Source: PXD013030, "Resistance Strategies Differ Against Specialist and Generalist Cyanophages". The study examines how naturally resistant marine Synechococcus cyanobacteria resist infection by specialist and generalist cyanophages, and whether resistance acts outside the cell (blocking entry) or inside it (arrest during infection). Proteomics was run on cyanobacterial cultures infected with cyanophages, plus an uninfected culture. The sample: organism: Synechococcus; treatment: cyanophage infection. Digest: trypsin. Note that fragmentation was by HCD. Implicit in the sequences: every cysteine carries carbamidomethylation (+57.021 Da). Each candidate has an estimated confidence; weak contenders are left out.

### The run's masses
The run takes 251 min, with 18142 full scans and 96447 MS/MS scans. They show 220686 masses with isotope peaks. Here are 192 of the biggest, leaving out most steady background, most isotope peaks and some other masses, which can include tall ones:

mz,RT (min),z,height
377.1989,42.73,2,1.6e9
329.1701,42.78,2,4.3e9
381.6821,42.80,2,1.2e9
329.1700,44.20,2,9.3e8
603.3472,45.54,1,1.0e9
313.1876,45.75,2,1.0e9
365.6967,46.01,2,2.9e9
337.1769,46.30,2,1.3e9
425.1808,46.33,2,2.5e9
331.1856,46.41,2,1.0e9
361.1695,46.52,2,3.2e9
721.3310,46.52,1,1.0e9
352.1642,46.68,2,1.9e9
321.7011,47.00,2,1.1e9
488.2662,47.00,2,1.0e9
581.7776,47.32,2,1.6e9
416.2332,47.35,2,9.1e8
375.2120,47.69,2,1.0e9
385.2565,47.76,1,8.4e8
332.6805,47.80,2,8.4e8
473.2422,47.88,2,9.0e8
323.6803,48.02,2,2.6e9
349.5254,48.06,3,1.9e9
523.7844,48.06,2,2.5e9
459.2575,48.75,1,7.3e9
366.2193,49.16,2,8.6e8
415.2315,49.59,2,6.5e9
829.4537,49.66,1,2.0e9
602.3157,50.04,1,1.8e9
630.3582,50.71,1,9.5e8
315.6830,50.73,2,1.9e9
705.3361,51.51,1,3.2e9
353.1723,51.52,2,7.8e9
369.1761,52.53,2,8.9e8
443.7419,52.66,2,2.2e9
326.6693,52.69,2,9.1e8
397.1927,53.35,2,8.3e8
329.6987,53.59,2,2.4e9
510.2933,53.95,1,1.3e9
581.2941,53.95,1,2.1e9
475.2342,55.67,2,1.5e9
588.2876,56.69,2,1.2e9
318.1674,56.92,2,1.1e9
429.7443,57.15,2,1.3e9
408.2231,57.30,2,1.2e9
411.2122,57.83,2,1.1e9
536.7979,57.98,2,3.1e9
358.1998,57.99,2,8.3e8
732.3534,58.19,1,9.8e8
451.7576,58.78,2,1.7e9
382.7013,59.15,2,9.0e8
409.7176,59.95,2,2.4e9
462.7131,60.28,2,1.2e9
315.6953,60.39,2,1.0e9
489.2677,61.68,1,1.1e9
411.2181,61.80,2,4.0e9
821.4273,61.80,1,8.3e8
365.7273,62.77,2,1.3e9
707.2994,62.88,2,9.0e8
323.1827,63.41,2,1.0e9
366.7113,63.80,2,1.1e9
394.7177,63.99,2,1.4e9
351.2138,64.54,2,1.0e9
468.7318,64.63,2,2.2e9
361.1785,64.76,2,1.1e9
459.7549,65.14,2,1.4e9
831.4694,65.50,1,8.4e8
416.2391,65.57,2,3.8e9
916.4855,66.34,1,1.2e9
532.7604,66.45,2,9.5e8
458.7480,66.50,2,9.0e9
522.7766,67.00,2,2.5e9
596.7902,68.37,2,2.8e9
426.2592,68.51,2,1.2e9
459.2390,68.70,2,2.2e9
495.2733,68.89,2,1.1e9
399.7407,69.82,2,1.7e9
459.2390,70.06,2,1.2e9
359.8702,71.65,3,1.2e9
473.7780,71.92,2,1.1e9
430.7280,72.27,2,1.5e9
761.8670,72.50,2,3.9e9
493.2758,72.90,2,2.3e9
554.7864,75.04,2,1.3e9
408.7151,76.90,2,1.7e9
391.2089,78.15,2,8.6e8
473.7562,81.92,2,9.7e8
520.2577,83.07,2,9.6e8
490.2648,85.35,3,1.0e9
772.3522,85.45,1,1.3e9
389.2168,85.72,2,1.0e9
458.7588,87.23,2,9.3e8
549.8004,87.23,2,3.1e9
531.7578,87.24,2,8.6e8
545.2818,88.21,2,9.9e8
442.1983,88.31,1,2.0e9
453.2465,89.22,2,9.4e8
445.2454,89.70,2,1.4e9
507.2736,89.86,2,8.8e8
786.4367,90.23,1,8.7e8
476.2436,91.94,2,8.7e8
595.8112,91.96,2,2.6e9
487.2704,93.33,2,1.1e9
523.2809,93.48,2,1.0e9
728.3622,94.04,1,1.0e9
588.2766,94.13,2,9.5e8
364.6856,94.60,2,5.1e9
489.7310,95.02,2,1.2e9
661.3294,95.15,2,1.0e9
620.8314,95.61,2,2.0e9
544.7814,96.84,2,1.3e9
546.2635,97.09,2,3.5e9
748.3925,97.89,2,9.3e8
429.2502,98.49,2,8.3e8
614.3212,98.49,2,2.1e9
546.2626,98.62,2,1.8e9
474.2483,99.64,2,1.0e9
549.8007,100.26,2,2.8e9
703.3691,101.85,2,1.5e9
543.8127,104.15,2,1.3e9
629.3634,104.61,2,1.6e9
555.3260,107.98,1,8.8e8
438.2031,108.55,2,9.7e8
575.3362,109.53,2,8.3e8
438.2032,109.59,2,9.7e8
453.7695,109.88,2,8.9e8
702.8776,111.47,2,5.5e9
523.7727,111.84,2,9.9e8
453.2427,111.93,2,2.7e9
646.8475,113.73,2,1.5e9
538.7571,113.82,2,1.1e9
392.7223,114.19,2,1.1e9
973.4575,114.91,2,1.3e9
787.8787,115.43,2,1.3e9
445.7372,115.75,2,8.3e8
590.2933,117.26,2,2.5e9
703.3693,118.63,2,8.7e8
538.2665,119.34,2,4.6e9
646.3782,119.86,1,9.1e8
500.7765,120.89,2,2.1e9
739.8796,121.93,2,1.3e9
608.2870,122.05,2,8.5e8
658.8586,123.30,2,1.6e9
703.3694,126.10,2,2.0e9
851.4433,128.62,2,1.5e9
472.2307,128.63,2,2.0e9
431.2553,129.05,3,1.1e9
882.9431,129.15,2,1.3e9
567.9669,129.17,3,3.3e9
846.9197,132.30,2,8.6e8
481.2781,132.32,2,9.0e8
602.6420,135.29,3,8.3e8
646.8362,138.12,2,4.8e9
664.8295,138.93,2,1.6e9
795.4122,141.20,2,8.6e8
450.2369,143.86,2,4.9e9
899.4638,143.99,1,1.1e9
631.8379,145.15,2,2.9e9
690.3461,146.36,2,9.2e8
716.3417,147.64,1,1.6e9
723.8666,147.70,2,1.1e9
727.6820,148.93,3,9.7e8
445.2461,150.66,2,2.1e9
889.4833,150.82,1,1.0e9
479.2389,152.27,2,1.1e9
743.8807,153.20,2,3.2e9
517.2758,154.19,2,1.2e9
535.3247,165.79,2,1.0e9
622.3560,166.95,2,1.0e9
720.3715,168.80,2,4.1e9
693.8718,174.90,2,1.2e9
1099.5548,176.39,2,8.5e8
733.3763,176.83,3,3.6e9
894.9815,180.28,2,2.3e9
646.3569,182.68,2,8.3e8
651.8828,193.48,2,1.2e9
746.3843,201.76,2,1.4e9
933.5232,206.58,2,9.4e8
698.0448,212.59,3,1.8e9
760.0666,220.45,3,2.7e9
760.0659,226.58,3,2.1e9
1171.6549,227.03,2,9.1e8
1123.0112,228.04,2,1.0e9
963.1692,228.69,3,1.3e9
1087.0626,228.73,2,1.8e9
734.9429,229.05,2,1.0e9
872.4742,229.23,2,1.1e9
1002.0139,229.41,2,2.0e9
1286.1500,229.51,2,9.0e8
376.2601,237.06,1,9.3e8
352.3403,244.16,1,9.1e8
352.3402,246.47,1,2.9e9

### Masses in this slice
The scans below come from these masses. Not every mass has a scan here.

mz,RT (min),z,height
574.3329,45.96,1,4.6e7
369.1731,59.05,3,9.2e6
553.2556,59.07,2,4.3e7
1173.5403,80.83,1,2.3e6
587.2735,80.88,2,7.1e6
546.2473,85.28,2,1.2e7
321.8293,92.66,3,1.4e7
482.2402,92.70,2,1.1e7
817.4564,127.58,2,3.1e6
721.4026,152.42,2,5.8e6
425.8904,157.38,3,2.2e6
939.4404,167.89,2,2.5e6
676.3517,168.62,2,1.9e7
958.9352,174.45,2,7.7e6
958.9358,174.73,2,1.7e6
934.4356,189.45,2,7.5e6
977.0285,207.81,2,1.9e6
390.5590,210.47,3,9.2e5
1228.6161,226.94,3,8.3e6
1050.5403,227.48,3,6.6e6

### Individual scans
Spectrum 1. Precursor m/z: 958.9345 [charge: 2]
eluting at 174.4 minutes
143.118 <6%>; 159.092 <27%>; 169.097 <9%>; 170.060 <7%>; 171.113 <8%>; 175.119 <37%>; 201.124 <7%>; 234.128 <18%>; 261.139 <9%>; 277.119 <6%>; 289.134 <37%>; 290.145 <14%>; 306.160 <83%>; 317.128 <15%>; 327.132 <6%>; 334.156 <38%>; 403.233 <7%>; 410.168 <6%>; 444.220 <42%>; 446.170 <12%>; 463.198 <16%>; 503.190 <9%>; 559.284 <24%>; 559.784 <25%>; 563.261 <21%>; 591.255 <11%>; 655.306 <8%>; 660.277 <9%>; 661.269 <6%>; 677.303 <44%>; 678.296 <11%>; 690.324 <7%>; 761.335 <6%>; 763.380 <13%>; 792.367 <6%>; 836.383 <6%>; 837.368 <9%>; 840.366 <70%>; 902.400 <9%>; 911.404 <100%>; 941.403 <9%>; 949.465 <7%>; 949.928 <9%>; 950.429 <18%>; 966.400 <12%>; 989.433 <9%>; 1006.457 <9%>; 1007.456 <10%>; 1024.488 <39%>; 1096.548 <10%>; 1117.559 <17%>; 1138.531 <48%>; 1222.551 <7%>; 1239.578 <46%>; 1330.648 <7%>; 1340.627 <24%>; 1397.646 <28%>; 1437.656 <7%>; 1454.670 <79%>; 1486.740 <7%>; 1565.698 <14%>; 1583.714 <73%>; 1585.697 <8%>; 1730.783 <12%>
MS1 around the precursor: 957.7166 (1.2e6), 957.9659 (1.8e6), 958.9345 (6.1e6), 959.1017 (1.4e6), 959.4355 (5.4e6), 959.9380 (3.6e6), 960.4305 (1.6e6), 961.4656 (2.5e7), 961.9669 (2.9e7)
Top hit: WFEGGTTNLSFNCLDR [99%]
Fragment assignments:
159.092 W immonium
175.119 y1+
201.124 internal-LS
277.119 internal-FE
290.145 y2+
306.160 a2+
334.156 b2+
403.233 y3+
463.198 b3+
503.190 internal-NCLD
563.261 y4+
660.277 b6-H2O+
677.303 y5+
690.324 y12-H2O++
792.367 y14++
911.404 y7+
949.928 precursor-H2O++
950.429 precursor-NH3++
989.433 b9-NH3+
1006.457 b9+
1007.456 y8-NH3+
1024.488 y8+
1138.531 y9+
1222.551 b11-H2O+
1239.578 y10+
1340.627 y11+
1397.646 y12+
1437.656 y13-NH3+
1454.670 y13+
1565.698 y14-H2O+
1583.714 y14+
1730.783 y15+

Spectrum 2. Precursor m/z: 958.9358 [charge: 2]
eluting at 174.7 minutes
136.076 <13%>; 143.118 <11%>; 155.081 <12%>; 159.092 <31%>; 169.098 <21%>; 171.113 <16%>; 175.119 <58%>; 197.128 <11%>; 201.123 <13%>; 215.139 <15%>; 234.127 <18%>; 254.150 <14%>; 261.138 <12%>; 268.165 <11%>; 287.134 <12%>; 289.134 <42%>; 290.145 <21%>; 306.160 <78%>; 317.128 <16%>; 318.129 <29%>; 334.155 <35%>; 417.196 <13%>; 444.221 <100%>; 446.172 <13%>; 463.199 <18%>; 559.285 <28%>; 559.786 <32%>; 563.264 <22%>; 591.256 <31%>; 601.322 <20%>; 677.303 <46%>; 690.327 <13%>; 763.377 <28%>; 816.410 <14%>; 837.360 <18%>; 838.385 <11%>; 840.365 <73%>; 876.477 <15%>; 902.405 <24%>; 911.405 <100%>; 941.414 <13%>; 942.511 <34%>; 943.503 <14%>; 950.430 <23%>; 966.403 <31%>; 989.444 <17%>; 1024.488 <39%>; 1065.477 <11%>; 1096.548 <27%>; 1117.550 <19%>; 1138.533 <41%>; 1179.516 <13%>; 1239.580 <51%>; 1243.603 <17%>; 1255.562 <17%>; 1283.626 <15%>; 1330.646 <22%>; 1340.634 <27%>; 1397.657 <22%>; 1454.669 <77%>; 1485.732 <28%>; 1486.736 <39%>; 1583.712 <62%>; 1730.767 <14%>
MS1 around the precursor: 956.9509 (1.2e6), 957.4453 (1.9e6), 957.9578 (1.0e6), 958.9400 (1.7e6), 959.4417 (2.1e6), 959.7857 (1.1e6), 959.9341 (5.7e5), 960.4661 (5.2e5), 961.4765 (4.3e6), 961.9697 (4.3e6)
Same precursor as scan 1 and at about the same time. Shared peaks include scan 1's y8+, y9+, y10+, y11+, y12+, y13+, y14+ and y15+.
Top hit: WFEGGTTNLSFNCLDR [99%]
Fragment assignments:
159.092 W immonium
175.119 y1+
201.123 internal-LS
290.145 y2+
306.160 a2+
334.155 b2+
463.199 b3+
563.264 y4+
677.303 y5+
690.327 y12-H2O++
911.405 y7+
950.430 precursor-NH3++
989.444 b9-NH3+
1024.488 y8+
1138.533 y9+
1239.580 y10+
1340.634 y11+
1397.657 y12+
1454.669 y13+
1583.712 y14+
1730.767 y15+

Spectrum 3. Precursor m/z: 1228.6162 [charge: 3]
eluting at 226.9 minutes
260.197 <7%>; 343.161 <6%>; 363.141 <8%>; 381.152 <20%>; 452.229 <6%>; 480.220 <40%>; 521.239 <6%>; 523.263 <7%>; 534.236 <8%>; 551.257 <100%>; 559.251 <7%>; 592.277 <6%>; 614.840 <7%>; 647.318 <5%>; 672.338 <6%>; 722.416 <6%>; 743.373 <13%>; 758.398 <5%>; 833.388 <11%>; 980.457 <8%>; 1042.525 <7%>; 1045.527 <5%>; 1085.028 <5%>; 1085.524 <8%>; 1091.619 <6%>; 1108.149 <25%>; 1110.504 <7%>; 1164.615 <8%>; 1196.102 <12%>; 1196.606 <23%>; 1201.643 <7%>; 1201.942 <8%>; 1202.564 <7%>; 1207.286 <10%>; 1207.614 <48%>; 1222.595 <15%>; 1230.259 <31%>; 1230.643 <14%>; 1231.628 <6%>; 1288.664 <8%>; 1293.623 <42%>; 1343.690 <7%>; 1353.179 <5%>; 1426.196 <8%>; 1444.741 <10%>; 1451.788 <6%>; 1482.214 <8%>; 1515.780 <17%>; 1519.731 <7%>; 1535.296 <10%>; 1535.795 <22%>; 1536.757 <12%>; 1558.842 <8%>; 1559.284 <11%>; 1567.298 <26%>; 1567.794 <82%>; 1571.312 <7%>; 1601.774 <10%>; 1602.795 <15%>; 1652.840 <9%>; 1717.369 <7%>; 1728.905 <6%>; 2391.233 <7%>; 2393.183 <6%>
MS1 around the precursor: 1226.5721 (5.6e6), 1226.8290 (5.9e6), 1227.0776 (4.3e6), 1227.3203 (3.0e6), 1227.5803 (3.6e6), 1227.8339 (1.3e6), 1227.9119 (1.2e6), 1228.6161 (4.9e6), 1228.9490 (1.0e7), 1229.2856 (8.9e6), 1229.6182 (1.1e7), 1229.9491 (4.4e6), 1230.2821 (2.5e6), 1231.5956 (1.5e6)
Top hit: HNEVAPGQFEIAPFFEAANVASDH[Oxidation]QQLIM[Oxidation]TVLK [35%]
Fragment assignments:
260.197 y2+
343.161 internal-NEV
363.141 b3-H2O+
381.152 b3+
452.229 a4+
480.220 b4+
521.239 internal-PFFE
523.263 a5+
534.236 b5-NH3+
551.257 b5+
559.251 internal-PGQFE
592.277 internal-PFFEA
647.318 b12++
672.338 internal-PGQFEI
758.398 y13++
833.388 b8+
980.457 b9+
1085.028 b20++
1085.524 b20++ M+1
1196.102 y21++
1196.606 y21++ M+1
1207.286 precursor-CH4SO+++
1222.595 b11+
1231.628 y22++
1293.623 b12+
1343.690 y24-H2O++
1426.196 y25++
1444.741 y12+
1451.788 y13-CH4SO+
1515.780 y13+
1519.731 b14-H2O+
1535.296 y28-CH4SO++
1535.795 y28-CH4SO++ M+1
1567.298 y28++
1567.794 y28++ M+1
1602.795 y29++
1728.905 y15+
2391.233 y21+

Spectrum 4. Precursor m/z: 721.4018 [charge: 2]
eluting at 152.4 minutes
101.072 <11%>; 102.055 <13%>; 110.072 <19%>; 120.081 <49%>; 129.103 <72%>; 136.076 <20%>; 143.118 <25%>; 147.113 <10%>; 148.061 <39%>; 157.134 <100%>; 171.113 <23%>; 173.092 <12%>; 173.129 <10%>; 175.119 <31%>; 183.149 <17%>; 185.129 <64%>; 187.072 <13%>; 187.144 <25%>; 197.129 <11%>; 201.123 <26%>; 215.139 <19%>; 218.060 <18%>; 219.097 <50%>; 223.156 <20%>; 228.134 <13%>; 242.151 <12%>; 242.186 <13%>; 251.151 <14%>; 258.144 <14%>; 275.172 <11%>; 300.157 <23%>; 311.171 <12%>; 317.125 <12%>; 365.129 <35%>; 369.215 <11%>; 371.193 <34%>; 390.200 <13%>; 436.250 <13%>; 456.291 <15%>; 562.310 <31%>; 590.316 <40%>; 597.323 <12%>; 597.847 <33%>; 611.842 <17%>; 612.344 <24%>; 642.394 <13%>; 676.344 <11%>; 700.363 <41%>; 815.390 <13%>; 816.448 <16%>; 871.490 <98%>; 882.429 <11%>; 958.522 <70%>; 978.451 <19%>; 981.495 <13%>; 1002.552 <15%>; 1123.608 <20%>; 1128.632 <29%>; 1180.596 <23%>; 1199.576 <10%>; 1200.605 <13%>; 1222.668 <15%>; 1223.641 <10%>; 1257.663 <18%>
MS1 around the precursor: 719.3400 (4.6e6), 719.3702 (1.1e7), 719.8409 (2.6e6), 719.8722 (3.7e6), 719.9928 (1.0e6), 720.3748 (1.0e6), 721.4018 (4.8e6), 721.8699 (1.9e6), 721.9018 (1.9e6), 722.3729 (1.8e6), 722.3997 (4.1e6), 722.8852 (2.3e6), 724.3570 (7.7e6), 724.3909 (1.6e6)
Top hit: AIEGLSPAISIDQK [99%]
Fragment assignments:
101.072 Q immonium
102.055 E immonium
129.103 y1-H2O+
147.113 y1+
157.134 a2+
185.129 b2+
258.144 y2-NH3+
275.172 y2+
300.157 internal-IEG
369.215 internal-LSPA
371.193 b4+
390.200 y3+
436.250 y8++
590.316 y5+
597.323 internal-PAISID
871.490 y8+
958.522 y9+
1128.632 y11+
1257.663 y12+

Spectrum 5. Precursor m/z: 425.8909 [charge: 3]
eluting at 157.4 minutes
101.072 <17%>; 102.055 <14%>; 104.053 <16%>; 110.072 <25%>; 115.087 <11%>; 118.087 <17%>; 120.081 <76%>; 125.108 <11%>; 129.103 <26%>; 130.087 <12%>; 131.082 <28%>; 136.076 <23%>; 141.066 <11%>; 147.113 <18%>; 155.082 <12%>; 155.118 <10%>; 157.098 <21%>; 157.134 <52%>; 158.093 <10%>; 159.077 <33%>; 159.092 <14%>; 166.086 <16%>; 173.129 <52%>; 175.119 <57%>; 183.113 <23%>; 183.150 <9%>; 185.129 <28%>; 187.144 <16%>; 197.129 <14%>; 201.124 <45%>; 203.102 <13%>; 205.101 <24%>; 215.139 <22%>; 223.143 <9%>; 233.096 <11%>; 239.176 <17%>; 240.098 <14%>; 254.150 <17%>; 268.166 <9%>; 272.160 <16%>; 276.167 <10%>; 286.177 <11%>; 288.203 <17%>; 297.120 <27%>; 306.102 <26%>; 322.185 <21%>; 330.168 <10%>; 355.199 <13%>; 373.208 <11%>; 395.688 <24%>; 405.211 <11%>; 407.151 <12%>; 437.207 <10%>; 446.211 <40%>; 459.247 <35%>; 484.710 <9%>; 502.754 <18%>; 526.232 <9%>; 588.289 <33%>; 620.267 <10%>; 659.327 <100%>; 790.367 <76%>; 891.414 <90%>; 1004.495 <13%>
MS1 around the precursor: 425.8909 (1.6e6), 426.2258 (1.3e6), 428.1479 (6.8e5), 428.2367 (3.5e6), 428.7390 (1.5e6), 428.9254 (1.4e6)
Top hit: LSALTMAEHFR [99%]
Fragment assignments:
102.055 E immonium
104.053 M immonium
110.072 H immonium
120.081 F immonium
131.082 internal-SA-CO
141.066 internal-SA-H2O
157.134 internal-AL-CO
158.093 y1-NH3+
159.077 internal-SA
173.129 a2+
175.119 y1+
183.113 b2-H2O+
185.129 internal-AL
187.144 internal-LT-CO
197.129 internal-LT-H2O
201.124 b2+
205.101 internal-TM-CO
215.139 internal-LT
233.096 internal-TM
254.150 b3-H2O+
268.166 internal-ALT-H2O
272.160 b3+
286.177 internal-ALT
322.185 y2+
330.168 y5++
373.208 internal-SALT
395.688 y6++
437.207 y7-H2O++
446.211 y7++
459.247 y3+
502.754 y8++
588.289 y4+
659.327 y5+
790.367 y6+
891.414 y7+
1004.495 y8+

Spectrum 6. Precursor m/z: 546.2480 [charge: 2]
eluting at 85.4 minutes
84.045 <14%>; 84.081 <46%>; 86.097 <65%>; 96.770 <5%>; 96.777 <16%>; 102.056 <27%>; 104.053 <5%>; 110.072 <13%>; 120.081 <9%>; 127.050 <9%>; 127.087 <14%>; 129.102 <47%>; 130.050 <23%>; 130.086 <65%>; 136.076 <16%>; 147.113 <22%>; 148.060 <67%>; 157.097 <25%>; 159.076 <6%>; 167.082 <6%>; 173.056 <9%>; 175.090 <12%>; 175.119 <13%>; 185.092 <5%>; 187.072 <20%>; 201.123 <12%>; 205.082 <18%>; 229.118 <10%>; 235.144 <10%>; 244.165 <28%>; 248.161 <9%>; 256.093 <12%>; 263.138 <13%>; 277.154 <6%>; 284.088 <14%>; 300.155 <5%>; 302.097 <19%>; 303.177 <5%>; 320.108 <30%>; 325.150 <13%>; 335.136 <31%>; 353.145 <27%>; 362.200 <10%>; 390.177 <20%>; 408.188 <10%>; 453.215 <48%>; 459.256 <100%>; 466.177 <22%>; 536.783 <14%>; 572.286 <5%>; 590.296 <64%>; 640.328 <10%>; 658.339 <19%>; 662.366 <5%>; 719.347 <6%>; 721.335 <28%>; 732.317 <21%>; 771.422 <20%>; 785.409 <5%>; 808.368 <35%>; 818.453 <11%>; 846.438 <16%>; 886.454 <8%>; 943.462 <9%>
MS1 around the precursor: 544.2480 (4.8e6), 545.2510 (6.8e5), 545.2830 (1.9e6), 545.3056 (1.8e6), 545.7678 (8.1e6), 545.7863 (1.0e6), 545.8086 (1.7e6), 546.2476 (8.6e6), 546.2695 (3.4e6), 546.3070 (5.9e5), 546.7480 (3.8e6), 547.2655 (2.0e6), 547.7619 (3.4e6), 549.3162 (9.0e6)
Top hit: EGPSMMPGGTK [99%]
Fragment assignments:
84.045 E-H2O immonium
84.081 K-NH3 immonium
102.056 a1+
104.053 M immonium
129.102 y1-H2O+
130.086 y1-NH3+
147.113 y1+
159.076 a2+
187.072 b2+
248.161 y2+
353.145 b4-H2O+
362.200 y4+
453.215 y9++
459.256 y5+
572.286 y6-H2O+
590.296 y6+
721.335 y7+
808.368 y8+

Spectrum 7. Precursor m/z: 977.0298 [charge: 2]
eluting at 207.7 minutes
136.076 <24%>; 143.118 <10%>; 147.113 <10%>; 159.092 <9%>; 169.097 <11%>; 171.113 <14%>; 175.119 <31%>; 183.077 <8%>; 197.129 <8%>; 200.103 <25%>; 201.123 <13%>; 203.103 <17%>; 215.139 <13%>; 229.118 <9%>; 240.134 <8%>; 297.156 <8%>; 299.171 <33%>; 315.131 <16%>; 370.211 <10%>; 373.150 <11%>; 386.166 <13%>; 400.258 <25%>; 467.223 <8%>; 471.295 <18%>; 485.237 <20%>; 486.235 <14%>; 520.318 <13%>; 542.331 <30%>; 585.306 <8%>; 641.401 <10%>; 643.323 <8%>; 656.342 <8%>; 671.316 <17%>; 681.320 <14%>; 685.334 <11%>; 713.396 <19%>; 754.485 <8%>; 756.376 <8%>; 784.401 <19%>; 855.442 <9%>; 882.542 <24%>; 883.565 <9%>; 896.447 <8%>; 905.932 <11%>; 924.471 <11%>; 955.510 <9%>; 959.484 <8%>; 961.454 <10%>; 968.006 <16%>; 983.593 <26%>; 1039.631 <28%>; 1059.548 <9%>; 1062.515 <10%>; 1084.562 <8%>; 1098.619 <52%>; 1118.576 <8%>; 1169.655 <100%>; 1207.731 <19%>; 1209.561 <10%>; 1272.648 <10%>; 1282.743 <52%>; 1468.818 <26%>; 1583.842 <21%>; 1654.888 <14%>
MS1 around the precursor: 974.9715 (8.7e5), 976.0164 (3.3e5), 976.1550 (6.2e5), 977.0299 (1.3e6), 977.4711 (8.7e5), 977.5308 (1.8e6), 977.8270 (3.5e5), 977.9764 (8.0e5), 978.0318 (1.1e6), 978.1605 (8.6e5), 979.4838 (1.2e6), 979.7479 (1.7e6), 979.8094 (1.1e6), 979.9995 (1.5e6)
Top hit: no peptide assigned

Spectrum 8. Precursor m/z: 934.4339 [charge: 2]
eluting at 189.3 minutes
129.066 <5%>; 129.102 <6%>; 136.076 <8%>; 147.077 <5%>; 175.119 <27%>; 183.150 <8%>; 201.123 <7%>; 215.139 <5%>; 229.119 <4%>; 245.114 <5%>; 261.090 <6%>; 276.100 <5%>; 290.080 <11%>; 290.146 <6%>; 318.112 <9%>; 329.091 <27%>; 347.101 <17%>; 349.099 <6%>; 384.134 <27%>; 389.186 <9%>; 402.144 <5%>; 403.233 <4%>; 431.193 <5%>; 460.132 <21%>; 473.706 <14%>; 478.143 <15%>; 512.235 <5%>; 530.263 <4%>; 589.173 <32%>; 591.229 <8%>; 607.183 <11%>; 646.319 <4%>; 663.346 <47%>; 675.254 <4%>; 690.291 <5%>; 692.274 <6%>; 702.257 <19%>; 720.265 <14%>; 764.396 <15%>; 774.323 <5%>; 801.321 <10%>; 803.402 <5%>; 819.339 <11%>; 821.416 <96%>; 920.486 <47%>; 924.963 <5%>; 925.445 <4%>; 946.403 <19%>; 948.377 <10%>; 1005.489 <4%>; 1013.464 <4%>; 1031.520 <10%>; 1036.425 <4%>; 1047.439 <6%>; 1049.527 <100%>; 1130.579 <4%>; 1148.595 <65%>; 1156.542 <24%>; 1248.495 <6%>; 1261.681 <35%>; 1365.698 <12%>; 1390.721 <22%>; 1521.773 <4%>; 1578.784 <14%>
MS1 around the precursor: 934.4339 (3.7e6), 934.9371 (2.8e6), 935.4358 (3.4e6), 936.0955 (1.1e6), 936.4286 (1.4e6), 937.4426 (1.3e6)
Top hit: ECGMELVEVGTPYLDR [99%]
Fragment assignments:
136.076 Y immonium
175.119 y1+
201.123 internal-VE-CO
229.119 internal-VE
261.090 internal-ME
290.080 b2+
290.146 y2+
318.112 internal-GME
329.091 b3-H2O+
347.101 b3+
349.099 internal-CGM
403.233 y3+
431.193 internal-GMEL
460.132 b4-H2O+
478.143 b4+
589.173 b5-H2O+
607.183 b5+
646.319 y5-NH3+
663.346 y5+
692.274 a6+
702.257 b6-H2O+
720.265 b6+
764.396 y6+
801.321 b7-H2O+
803.402 y7-H2O+
819.339 b7+
821.416 y7+
920.486 y8+
948.377 b8+
1031.520 y9-H2O+
1047.439 b9+
1049.527 y9+
1130.579 y10-H2O+
1148.595 y10+
1261.681 y11+
1390.721 y12+
1521.773 y13+
1578.784 y14+

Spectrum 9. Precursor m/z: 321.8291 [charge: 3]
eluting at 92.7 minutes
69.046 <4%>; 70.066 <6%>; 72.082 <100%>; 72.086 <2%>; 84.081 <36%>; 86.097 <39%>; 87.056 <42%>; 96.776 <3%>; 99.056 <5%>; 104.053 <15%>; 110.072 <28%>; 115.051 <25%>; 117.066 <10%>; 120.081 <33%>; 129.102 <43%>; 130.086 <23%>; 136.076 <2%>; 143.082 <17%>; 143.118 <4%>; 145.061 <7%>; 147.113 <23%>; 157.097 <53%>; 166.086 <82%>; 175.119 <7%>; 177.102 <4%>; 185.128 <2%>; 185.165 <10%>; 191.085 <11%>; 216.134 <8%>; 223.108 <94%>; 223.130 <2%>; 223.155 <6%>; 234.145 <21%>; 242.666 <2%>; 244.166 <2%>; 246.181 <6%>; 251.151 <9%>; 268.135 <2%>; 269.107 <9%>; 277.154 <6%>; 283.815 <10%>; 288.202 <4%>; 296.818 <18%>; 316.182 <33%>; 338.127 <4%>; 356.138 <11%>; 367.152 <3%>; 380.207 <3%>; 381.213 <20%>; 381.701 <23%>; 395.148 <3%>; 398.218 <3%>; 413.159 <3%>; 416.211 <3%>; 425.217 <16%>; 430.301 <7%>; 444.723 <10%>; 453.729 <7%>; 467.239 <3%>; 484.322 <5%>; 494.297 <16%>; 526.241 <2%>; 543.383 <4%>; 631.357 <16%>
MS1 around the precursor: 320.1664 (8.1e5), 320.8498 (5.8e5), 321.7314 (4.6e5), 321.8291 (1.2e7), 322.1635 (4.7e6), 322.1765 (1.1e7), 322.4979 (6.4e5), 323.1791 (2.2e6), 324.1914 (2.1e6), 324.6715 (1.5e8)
Top hit: GGSMHLFSK [99%]
Fragment assignments:
84.081 K-NH3 immonium
86.097 L/I immonium
87.056 a2+
104.053 M immonium
110.072 H immonium
115.051 b2+
120.081 F immonium
129.102 y1-H2O+
130.086 y1-NH3+
147.113 y1+
216.134 y2-H2O+
234.145 y2+
283.815 y7+++
316.182 y5++
338.127 internal-SMH-H2O
356.138 internal-SMH
381.213 y3+
381.701 y6++
398.218 internal-HLF
413.159 internal-GSMH
416.211 y7-H2O++
425.217 y7++
444.723 y8-H2O++
453.729 y8++
494.297 y4+
631.357 y5+

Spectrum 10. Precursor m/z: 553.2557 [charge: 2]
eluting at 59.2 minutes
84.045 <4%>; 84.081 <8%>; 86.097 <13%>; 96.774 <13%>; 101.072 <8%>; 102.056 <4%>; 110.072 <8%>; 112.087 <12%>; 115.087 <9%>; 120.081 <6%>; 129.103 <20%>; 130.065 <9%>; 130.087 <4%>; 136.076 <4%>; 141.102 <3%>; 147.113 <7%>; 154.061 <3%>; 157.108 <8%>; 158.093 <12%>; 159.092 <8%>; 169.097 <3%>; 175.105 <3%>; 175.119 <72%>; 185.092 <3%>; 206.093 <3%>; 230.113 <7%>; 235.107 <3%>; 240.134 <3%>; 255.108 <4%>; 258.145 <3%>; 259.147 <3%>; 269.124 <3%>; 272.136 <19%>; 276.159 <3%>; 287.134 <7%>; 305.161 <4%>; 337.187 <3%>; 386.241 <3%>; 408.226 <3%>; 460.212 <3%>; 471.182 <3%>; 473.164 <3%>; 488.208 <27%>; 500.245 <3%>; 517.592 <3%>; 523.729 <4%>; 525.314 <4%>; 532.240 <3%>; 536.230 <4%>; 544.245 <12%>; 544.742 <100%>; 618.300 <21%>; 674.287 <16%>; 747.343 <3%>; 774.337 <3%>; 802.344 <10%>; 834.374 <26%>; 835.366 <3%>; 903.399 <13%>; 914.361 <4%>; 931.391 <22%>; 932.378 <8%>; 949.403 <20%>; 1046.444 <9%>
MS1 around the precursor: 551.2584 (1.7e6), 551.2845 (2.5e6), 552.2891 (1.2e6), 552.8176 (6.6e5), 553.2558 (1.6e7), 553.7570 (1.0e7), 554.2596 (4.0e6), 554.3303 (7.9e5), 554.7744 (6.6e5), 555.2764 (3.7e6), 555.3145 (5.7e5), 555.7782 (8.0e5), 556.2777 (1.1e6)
Top hit: RDSEWQER [99%]
Fragment assignments:
84.045 E-H2O immonium
101.072 Q immonium
102.056 E immonium
112.087 R-NH3 immonium
157.108 y1-H2O+
158.093 y1-NH3+
159.092 W immonium
175.119 y1+
255.108 b2-NH3+
272.136 b2+
287.134 y2-NH3+
460.212 a4+
471.182 b4-NH3+
488.208 b4+
544.245 precursor-H2O++
544.742 precursor-NH3++
618.300 y4+
674.287 b5+
747.343 y5+
802.344 b6+
834.374 y6+
903.399 a7+
914.361 b7-NH3+
931.391 b7+
932.378 y7-NH3+
949.403 y7+

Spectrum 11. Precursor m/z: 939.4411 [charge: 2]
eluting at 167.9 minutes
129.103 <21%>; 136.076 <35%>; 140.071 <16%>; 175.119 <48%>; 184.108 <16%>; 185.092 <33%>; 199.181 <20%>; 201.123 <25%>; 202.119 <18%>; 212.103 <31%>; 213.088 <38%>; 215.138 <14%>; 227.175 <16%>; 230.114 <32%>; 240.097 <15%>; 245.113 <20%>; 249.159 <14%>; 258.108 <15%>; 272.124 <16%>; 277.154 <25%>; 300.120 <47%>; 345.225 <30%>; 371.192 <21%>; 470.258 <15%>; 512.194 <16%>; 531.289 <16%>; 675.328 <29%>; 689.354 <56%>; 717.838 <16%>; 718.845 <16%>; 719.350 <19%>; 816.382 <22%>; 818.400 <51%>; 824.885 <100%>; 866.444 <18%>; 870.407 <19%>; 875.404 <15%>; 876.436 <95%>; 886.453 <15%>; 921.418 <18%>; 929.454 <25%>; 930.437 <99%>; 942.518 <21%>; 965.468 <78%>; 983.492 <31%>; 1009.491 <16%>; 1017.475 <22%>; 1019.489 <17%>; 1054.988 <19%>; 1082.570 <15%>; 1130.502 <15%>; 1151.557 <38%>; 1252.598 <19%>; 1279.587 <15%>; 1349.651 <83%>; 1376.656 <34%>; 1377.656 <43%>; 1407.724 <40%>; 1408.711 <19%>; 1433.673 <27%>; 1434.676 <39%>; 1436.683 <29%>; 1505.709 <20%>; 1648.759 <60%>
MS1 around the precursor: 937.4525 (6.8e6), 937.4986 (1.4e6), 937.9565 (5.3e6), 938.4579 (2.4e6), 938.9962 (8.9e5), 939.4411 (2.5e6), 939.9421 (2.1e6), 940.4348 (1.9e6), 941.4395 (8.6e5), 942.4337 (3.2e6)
Top hit: QTPESPSWFEGTADAVR [99%]
Fragment assignments:
175.119 y1+
202.119 a2+
212.103 b2-H2O+
213.088 b2-NH3+
230.114 b2+
258.108 internal-ADA
272.124 internal-SPS
345.225 y3+
531.289 y5+
689.354 y7+
818.400 y8+
824.885 y15++
875.404 y16++
930.437 precursor-H2O++
965.468 y9+
1151.557 y10+
1648.759 y15+

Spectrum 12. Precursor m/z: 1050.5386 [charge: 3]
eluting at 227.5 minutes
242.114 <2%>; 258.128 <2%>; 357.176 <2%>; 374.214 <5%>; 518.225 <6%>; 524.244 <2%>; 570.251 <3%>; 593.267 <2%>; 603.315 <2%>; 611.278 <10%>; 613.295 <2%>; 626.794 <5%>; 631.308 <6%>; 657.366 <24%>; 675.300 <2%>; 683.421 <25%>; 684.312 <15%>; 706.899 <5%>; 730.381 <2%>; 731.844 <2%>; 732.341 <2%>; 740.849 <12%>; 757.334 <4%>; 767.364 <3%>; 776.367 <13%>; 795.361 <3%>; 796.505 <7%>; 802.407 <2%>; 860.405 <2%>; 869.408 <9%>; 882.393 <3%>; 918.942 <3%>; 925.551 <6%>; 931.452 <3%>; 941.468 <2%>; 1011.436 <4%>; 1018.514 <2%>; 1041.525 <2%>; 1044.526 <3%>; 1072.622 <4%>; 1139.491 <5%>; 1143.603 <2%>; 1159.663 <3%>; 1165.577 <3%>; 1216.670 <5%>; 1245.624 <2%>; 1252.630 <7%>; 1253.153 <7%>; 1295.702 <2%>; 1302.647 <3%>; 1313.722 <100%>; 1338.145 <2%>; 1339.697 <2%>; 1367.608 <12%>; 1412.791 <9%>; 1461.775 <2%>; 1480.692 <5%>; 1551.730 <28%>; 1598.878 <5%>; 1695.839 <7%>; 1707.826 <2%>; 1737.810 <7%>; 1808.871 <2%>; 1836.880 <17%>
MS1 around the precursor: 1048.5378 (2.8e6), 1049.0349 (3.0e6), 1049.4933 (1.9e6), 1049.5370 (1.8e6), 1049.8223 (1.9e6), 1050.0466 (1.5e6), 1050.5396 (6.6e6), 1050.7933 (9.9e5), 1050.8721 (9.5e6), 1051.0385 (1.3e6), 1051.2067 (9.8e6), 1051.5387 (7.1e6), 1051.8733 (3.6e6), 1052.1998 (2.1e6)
Top hit: not identified

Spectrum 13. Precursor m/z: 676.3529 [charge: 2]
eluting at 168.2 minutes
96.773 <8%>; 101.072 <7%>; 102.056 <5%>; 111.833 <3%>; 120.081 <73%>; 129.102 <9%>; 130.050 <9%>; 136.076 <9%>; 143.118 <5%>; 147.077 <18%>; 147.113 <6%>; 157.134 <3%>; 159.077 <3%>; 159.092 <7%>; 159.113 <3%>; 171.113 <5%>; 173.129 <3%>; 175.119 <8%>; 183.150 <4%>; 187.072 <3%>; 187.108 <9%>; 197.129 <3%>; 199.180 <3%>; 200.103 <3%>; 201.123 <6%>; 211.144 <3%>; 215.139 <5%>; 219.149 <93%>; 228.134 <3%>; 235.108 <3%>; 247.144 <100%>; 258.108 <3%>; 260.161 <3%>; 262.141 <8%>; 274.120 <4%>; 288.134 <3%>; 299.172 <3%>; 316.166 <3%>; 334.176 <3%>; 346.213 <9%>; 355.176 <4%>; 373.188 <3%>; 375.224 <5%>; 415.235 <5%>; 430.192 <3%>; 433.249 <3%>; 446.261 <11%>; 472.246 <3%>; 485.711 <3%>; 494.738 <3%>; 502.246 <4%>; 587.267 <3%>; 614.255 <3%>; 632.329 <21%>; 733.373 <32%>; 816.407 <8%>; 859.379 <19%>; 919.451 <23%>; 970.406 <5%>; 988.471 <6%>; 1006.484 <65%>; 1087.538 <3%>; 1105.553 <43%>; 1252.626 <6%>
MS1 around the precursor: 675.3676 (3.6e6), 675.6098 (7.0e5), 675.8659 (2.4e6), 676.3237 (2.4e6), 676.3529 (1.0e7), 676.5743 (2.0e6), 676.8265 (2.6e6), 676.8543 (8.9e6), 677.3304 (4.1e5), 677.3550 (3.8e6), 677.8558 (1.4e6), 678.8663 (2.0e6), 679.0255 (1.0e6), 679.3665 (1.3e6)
Top hit: VFVSWTGEALDK [99%]
Fragment assignments:
102.056 E immonium
120.081 F immonium
129.102 y1-H2O+
147.113 y1+
159.077 internal-TG
159.092 W immonium
159.113 internal-VS-CO
187.072 internal-GE
187.108 internal-VS
219.149 a2+
247.144 b2+
258.108 internal-GEA
262.141 y2+
274.120 internal-SW
288.134 internal-WT
316.166 internal-FVS-H2O
334.176 internal-FVS
346.213 b3+
355.176 internal-VSW-H2O
373.188 internal-VSW
375.224 y3+
415.235 b4-H2O+
433.249 b4+
446.261 y4+
494.738 y9-H2O++
632.329 y6+
733.373 y7+
919.451 y8+
988.471 y9-H2O+
1006.484 y9+
1087.538 y10-H2O+
1105.553 y10+
1252.626 y11+

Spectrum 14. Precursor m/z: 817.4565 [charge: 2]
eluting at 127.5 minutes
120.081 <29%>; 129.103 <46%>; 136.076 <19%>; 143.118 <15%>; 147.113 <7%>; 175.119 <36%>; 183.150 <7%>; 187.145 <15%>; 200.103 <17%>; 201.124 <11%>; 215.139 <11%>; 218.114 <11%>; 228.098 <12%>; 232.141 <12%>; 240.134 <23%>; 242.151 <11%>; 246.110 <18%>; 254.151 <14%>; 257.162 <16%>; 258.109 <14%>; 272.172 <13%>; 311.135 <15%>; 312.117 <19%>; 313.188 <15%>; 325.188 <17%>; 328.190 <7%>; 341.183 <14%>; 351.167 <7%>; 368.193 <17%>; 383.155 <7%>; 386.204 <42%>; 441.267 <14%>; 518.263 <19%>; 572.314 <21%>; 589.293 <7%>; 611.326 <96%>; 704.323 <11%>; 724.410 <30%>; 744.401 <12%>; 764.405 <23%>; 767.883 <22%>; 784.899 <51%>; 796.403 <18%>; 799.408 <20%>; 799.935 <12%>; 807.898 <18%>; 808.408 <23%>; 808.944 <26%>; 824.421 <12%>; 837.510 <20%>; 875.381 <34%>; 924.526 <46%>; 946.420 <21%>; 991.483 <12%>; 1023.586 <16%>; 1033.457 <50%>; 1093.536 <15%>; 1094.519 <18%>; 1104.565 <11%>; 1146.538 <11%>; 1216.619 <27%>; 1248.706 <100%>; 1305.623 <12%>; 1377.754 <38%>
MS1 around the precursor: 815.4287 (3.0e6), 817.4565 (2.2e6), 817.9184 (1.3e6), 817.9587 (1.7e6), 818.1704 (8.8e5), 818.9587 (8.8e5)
Top hit: KQEPNLSLLPAGNPR [99%]
Fragment assignments:
175.119 y1+
240.134 b2-NH3+
257.162 b2+
272.172 y2+
325.188 internal-PNL
368.193 b3-H2O+
386.204 b3+
611.326 y6+
724.410 y7+
744.401 y14-H2O++
808.944 precursor-NH3++
924.526 y9+
1023.586 b9+
1248.706 b12+
1377.754 y13+

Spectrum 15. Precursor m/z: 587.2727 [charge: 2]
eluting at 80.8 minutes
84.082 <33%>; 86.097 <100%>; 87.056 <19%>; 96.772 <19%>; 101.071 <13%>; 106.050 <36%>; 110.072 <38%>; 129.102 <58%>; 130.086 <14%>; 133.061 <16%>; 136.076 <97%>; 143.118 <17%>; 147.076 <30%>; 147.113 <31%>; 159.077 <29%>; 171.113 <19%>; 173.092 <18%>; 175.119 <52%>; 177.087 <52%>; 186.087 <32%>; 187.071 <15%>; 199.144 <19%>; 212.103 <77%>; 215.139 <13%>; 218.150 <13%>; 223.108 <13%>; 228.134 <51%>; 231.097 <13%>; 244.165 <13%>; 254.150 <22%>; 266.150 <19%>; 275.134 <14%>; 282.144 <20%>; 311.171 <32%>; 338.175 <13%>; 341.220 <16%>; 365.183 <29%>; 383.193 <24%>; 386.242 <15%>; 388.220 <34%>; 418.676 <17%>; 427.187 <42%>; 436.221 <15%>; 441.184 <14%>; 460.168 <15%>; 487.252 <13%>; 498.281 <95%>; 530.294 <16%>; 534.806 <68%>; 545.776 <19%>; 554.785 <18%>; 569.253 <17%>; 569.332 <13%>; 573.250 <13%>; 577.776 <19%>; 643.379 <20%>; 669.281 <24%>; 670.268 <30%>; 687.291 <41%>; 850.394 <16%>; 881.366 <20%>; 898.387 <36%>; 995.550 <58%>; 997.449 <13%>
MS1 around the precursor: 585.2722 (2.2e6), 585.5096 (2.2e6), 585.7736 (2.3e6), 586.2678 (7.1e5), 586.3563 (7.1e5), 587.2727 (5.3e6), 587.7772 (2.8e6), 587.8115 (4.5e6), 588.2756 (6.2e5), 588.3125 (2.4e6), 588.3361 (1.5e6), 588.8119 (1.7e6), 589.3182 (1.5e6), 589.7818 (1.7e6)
Top hit: LNTDENPNVAS [99%]
Fragment assignments:
86.097 L/I immonium
87.056 N immonium
106.050 y1+
159.077 y2-H2O+
177.087 y2+
228.134 b2+
311.171 b3-H2O+
427.187 b4-NH3+
460.168 internal-NTDE
487.252 y5+
573.250 b5+
669.281 b6-H2O+
670.268 b6-NH3+
687.291 b6+
881.366 b8-NH3+
898.387 b8+
997.449 b9+

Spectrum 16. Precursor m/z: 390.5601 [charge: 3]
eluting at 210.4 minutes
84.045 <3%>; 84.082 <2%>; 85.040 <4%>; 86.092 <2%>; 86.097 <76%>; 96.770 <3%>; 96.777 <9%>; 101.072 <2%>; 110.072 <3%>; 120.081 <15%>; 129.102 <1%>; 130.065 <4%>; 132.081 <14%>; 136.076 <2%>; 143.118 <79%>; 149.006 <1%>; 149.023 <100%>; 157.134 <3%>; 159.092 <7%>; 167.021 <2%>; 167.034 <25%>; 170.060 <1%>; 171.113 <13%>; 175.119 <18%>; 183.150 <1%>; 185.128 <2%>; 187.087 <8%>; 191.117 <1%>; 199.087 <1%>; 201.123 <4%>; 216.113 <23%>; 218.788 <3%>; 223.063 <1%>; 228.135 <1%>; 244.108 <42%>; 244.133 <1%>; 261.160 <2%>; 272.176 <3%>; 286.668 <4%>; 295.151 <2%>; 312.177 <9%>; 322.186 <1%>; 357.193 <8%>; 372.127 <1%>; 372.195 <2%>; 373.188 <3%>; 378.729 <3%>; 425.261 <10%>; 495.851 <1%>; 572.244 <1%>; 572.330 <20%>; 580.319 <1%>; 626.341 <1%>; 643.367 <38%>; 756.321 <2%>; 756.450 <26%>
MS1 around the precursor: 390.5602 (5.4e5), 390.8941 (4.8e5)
Top hit: GLGWLAFLHR [99%]
Fragment assignments:
86.097 L/I immonium
110.072 H immonium
120.081 F immonium
143.118 a2+
157.134 internal-LA-CO
159.092 W immonium
171.113 b2+
175.119 y1+
185.128 internal-LA
216.113 internal-GW-CO
228.135 b3+
244.108 internal-GW
261.160 internal-FL
286.668 y4++
295.151 y2-NH3+
312.177 y2+
322.186 y5++
357.193 internal-LGW
378.729 y6++
425.261 y3+
572.330 y4+
580.319 b6-H2O+
626.341 y5-NH3+
643.367 y5+
756.450 y6+

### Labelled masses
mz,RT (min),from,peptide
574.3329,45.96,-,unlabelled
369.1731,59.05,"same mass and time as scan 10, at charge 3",RDSEWQER
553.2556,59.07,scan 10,RDSEWQER
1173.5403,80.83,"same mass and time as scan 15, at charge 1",LNTDENPNVAS
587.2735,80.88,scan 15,LNTDENPNVAS
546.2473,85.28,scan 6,EGPSMMPGGTK
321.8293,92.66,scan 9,GGSMHLFSK
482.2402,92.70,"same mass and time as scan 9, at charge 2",GGSMHLFSK
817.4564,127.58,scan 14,KQEPNLSLLPAGNPR
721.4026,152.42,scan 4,AIEGLSPAISIDQK
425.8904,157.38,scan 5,LSALTMAEHFR
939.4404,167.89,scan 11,QTPESPSWFEGTADAVR
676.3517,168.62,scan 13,VFVSWTGEALDK
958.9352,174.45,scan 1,WFEGGTTNLSFNCLDR
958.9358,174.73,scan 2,WFEGGTTNLSFNCLDR
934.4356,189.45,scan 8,ECGMELVEVGTPYLDR
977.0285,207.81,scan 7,unlabelled
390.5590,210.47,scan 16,GLGWLAFLHR
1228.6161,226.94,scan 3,HNEVAPGQFEIAPFFEAANVASDH[Oxidation]QQLIM[Oxidation]TVLK (only a guess)
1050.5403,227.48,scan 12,unlabelled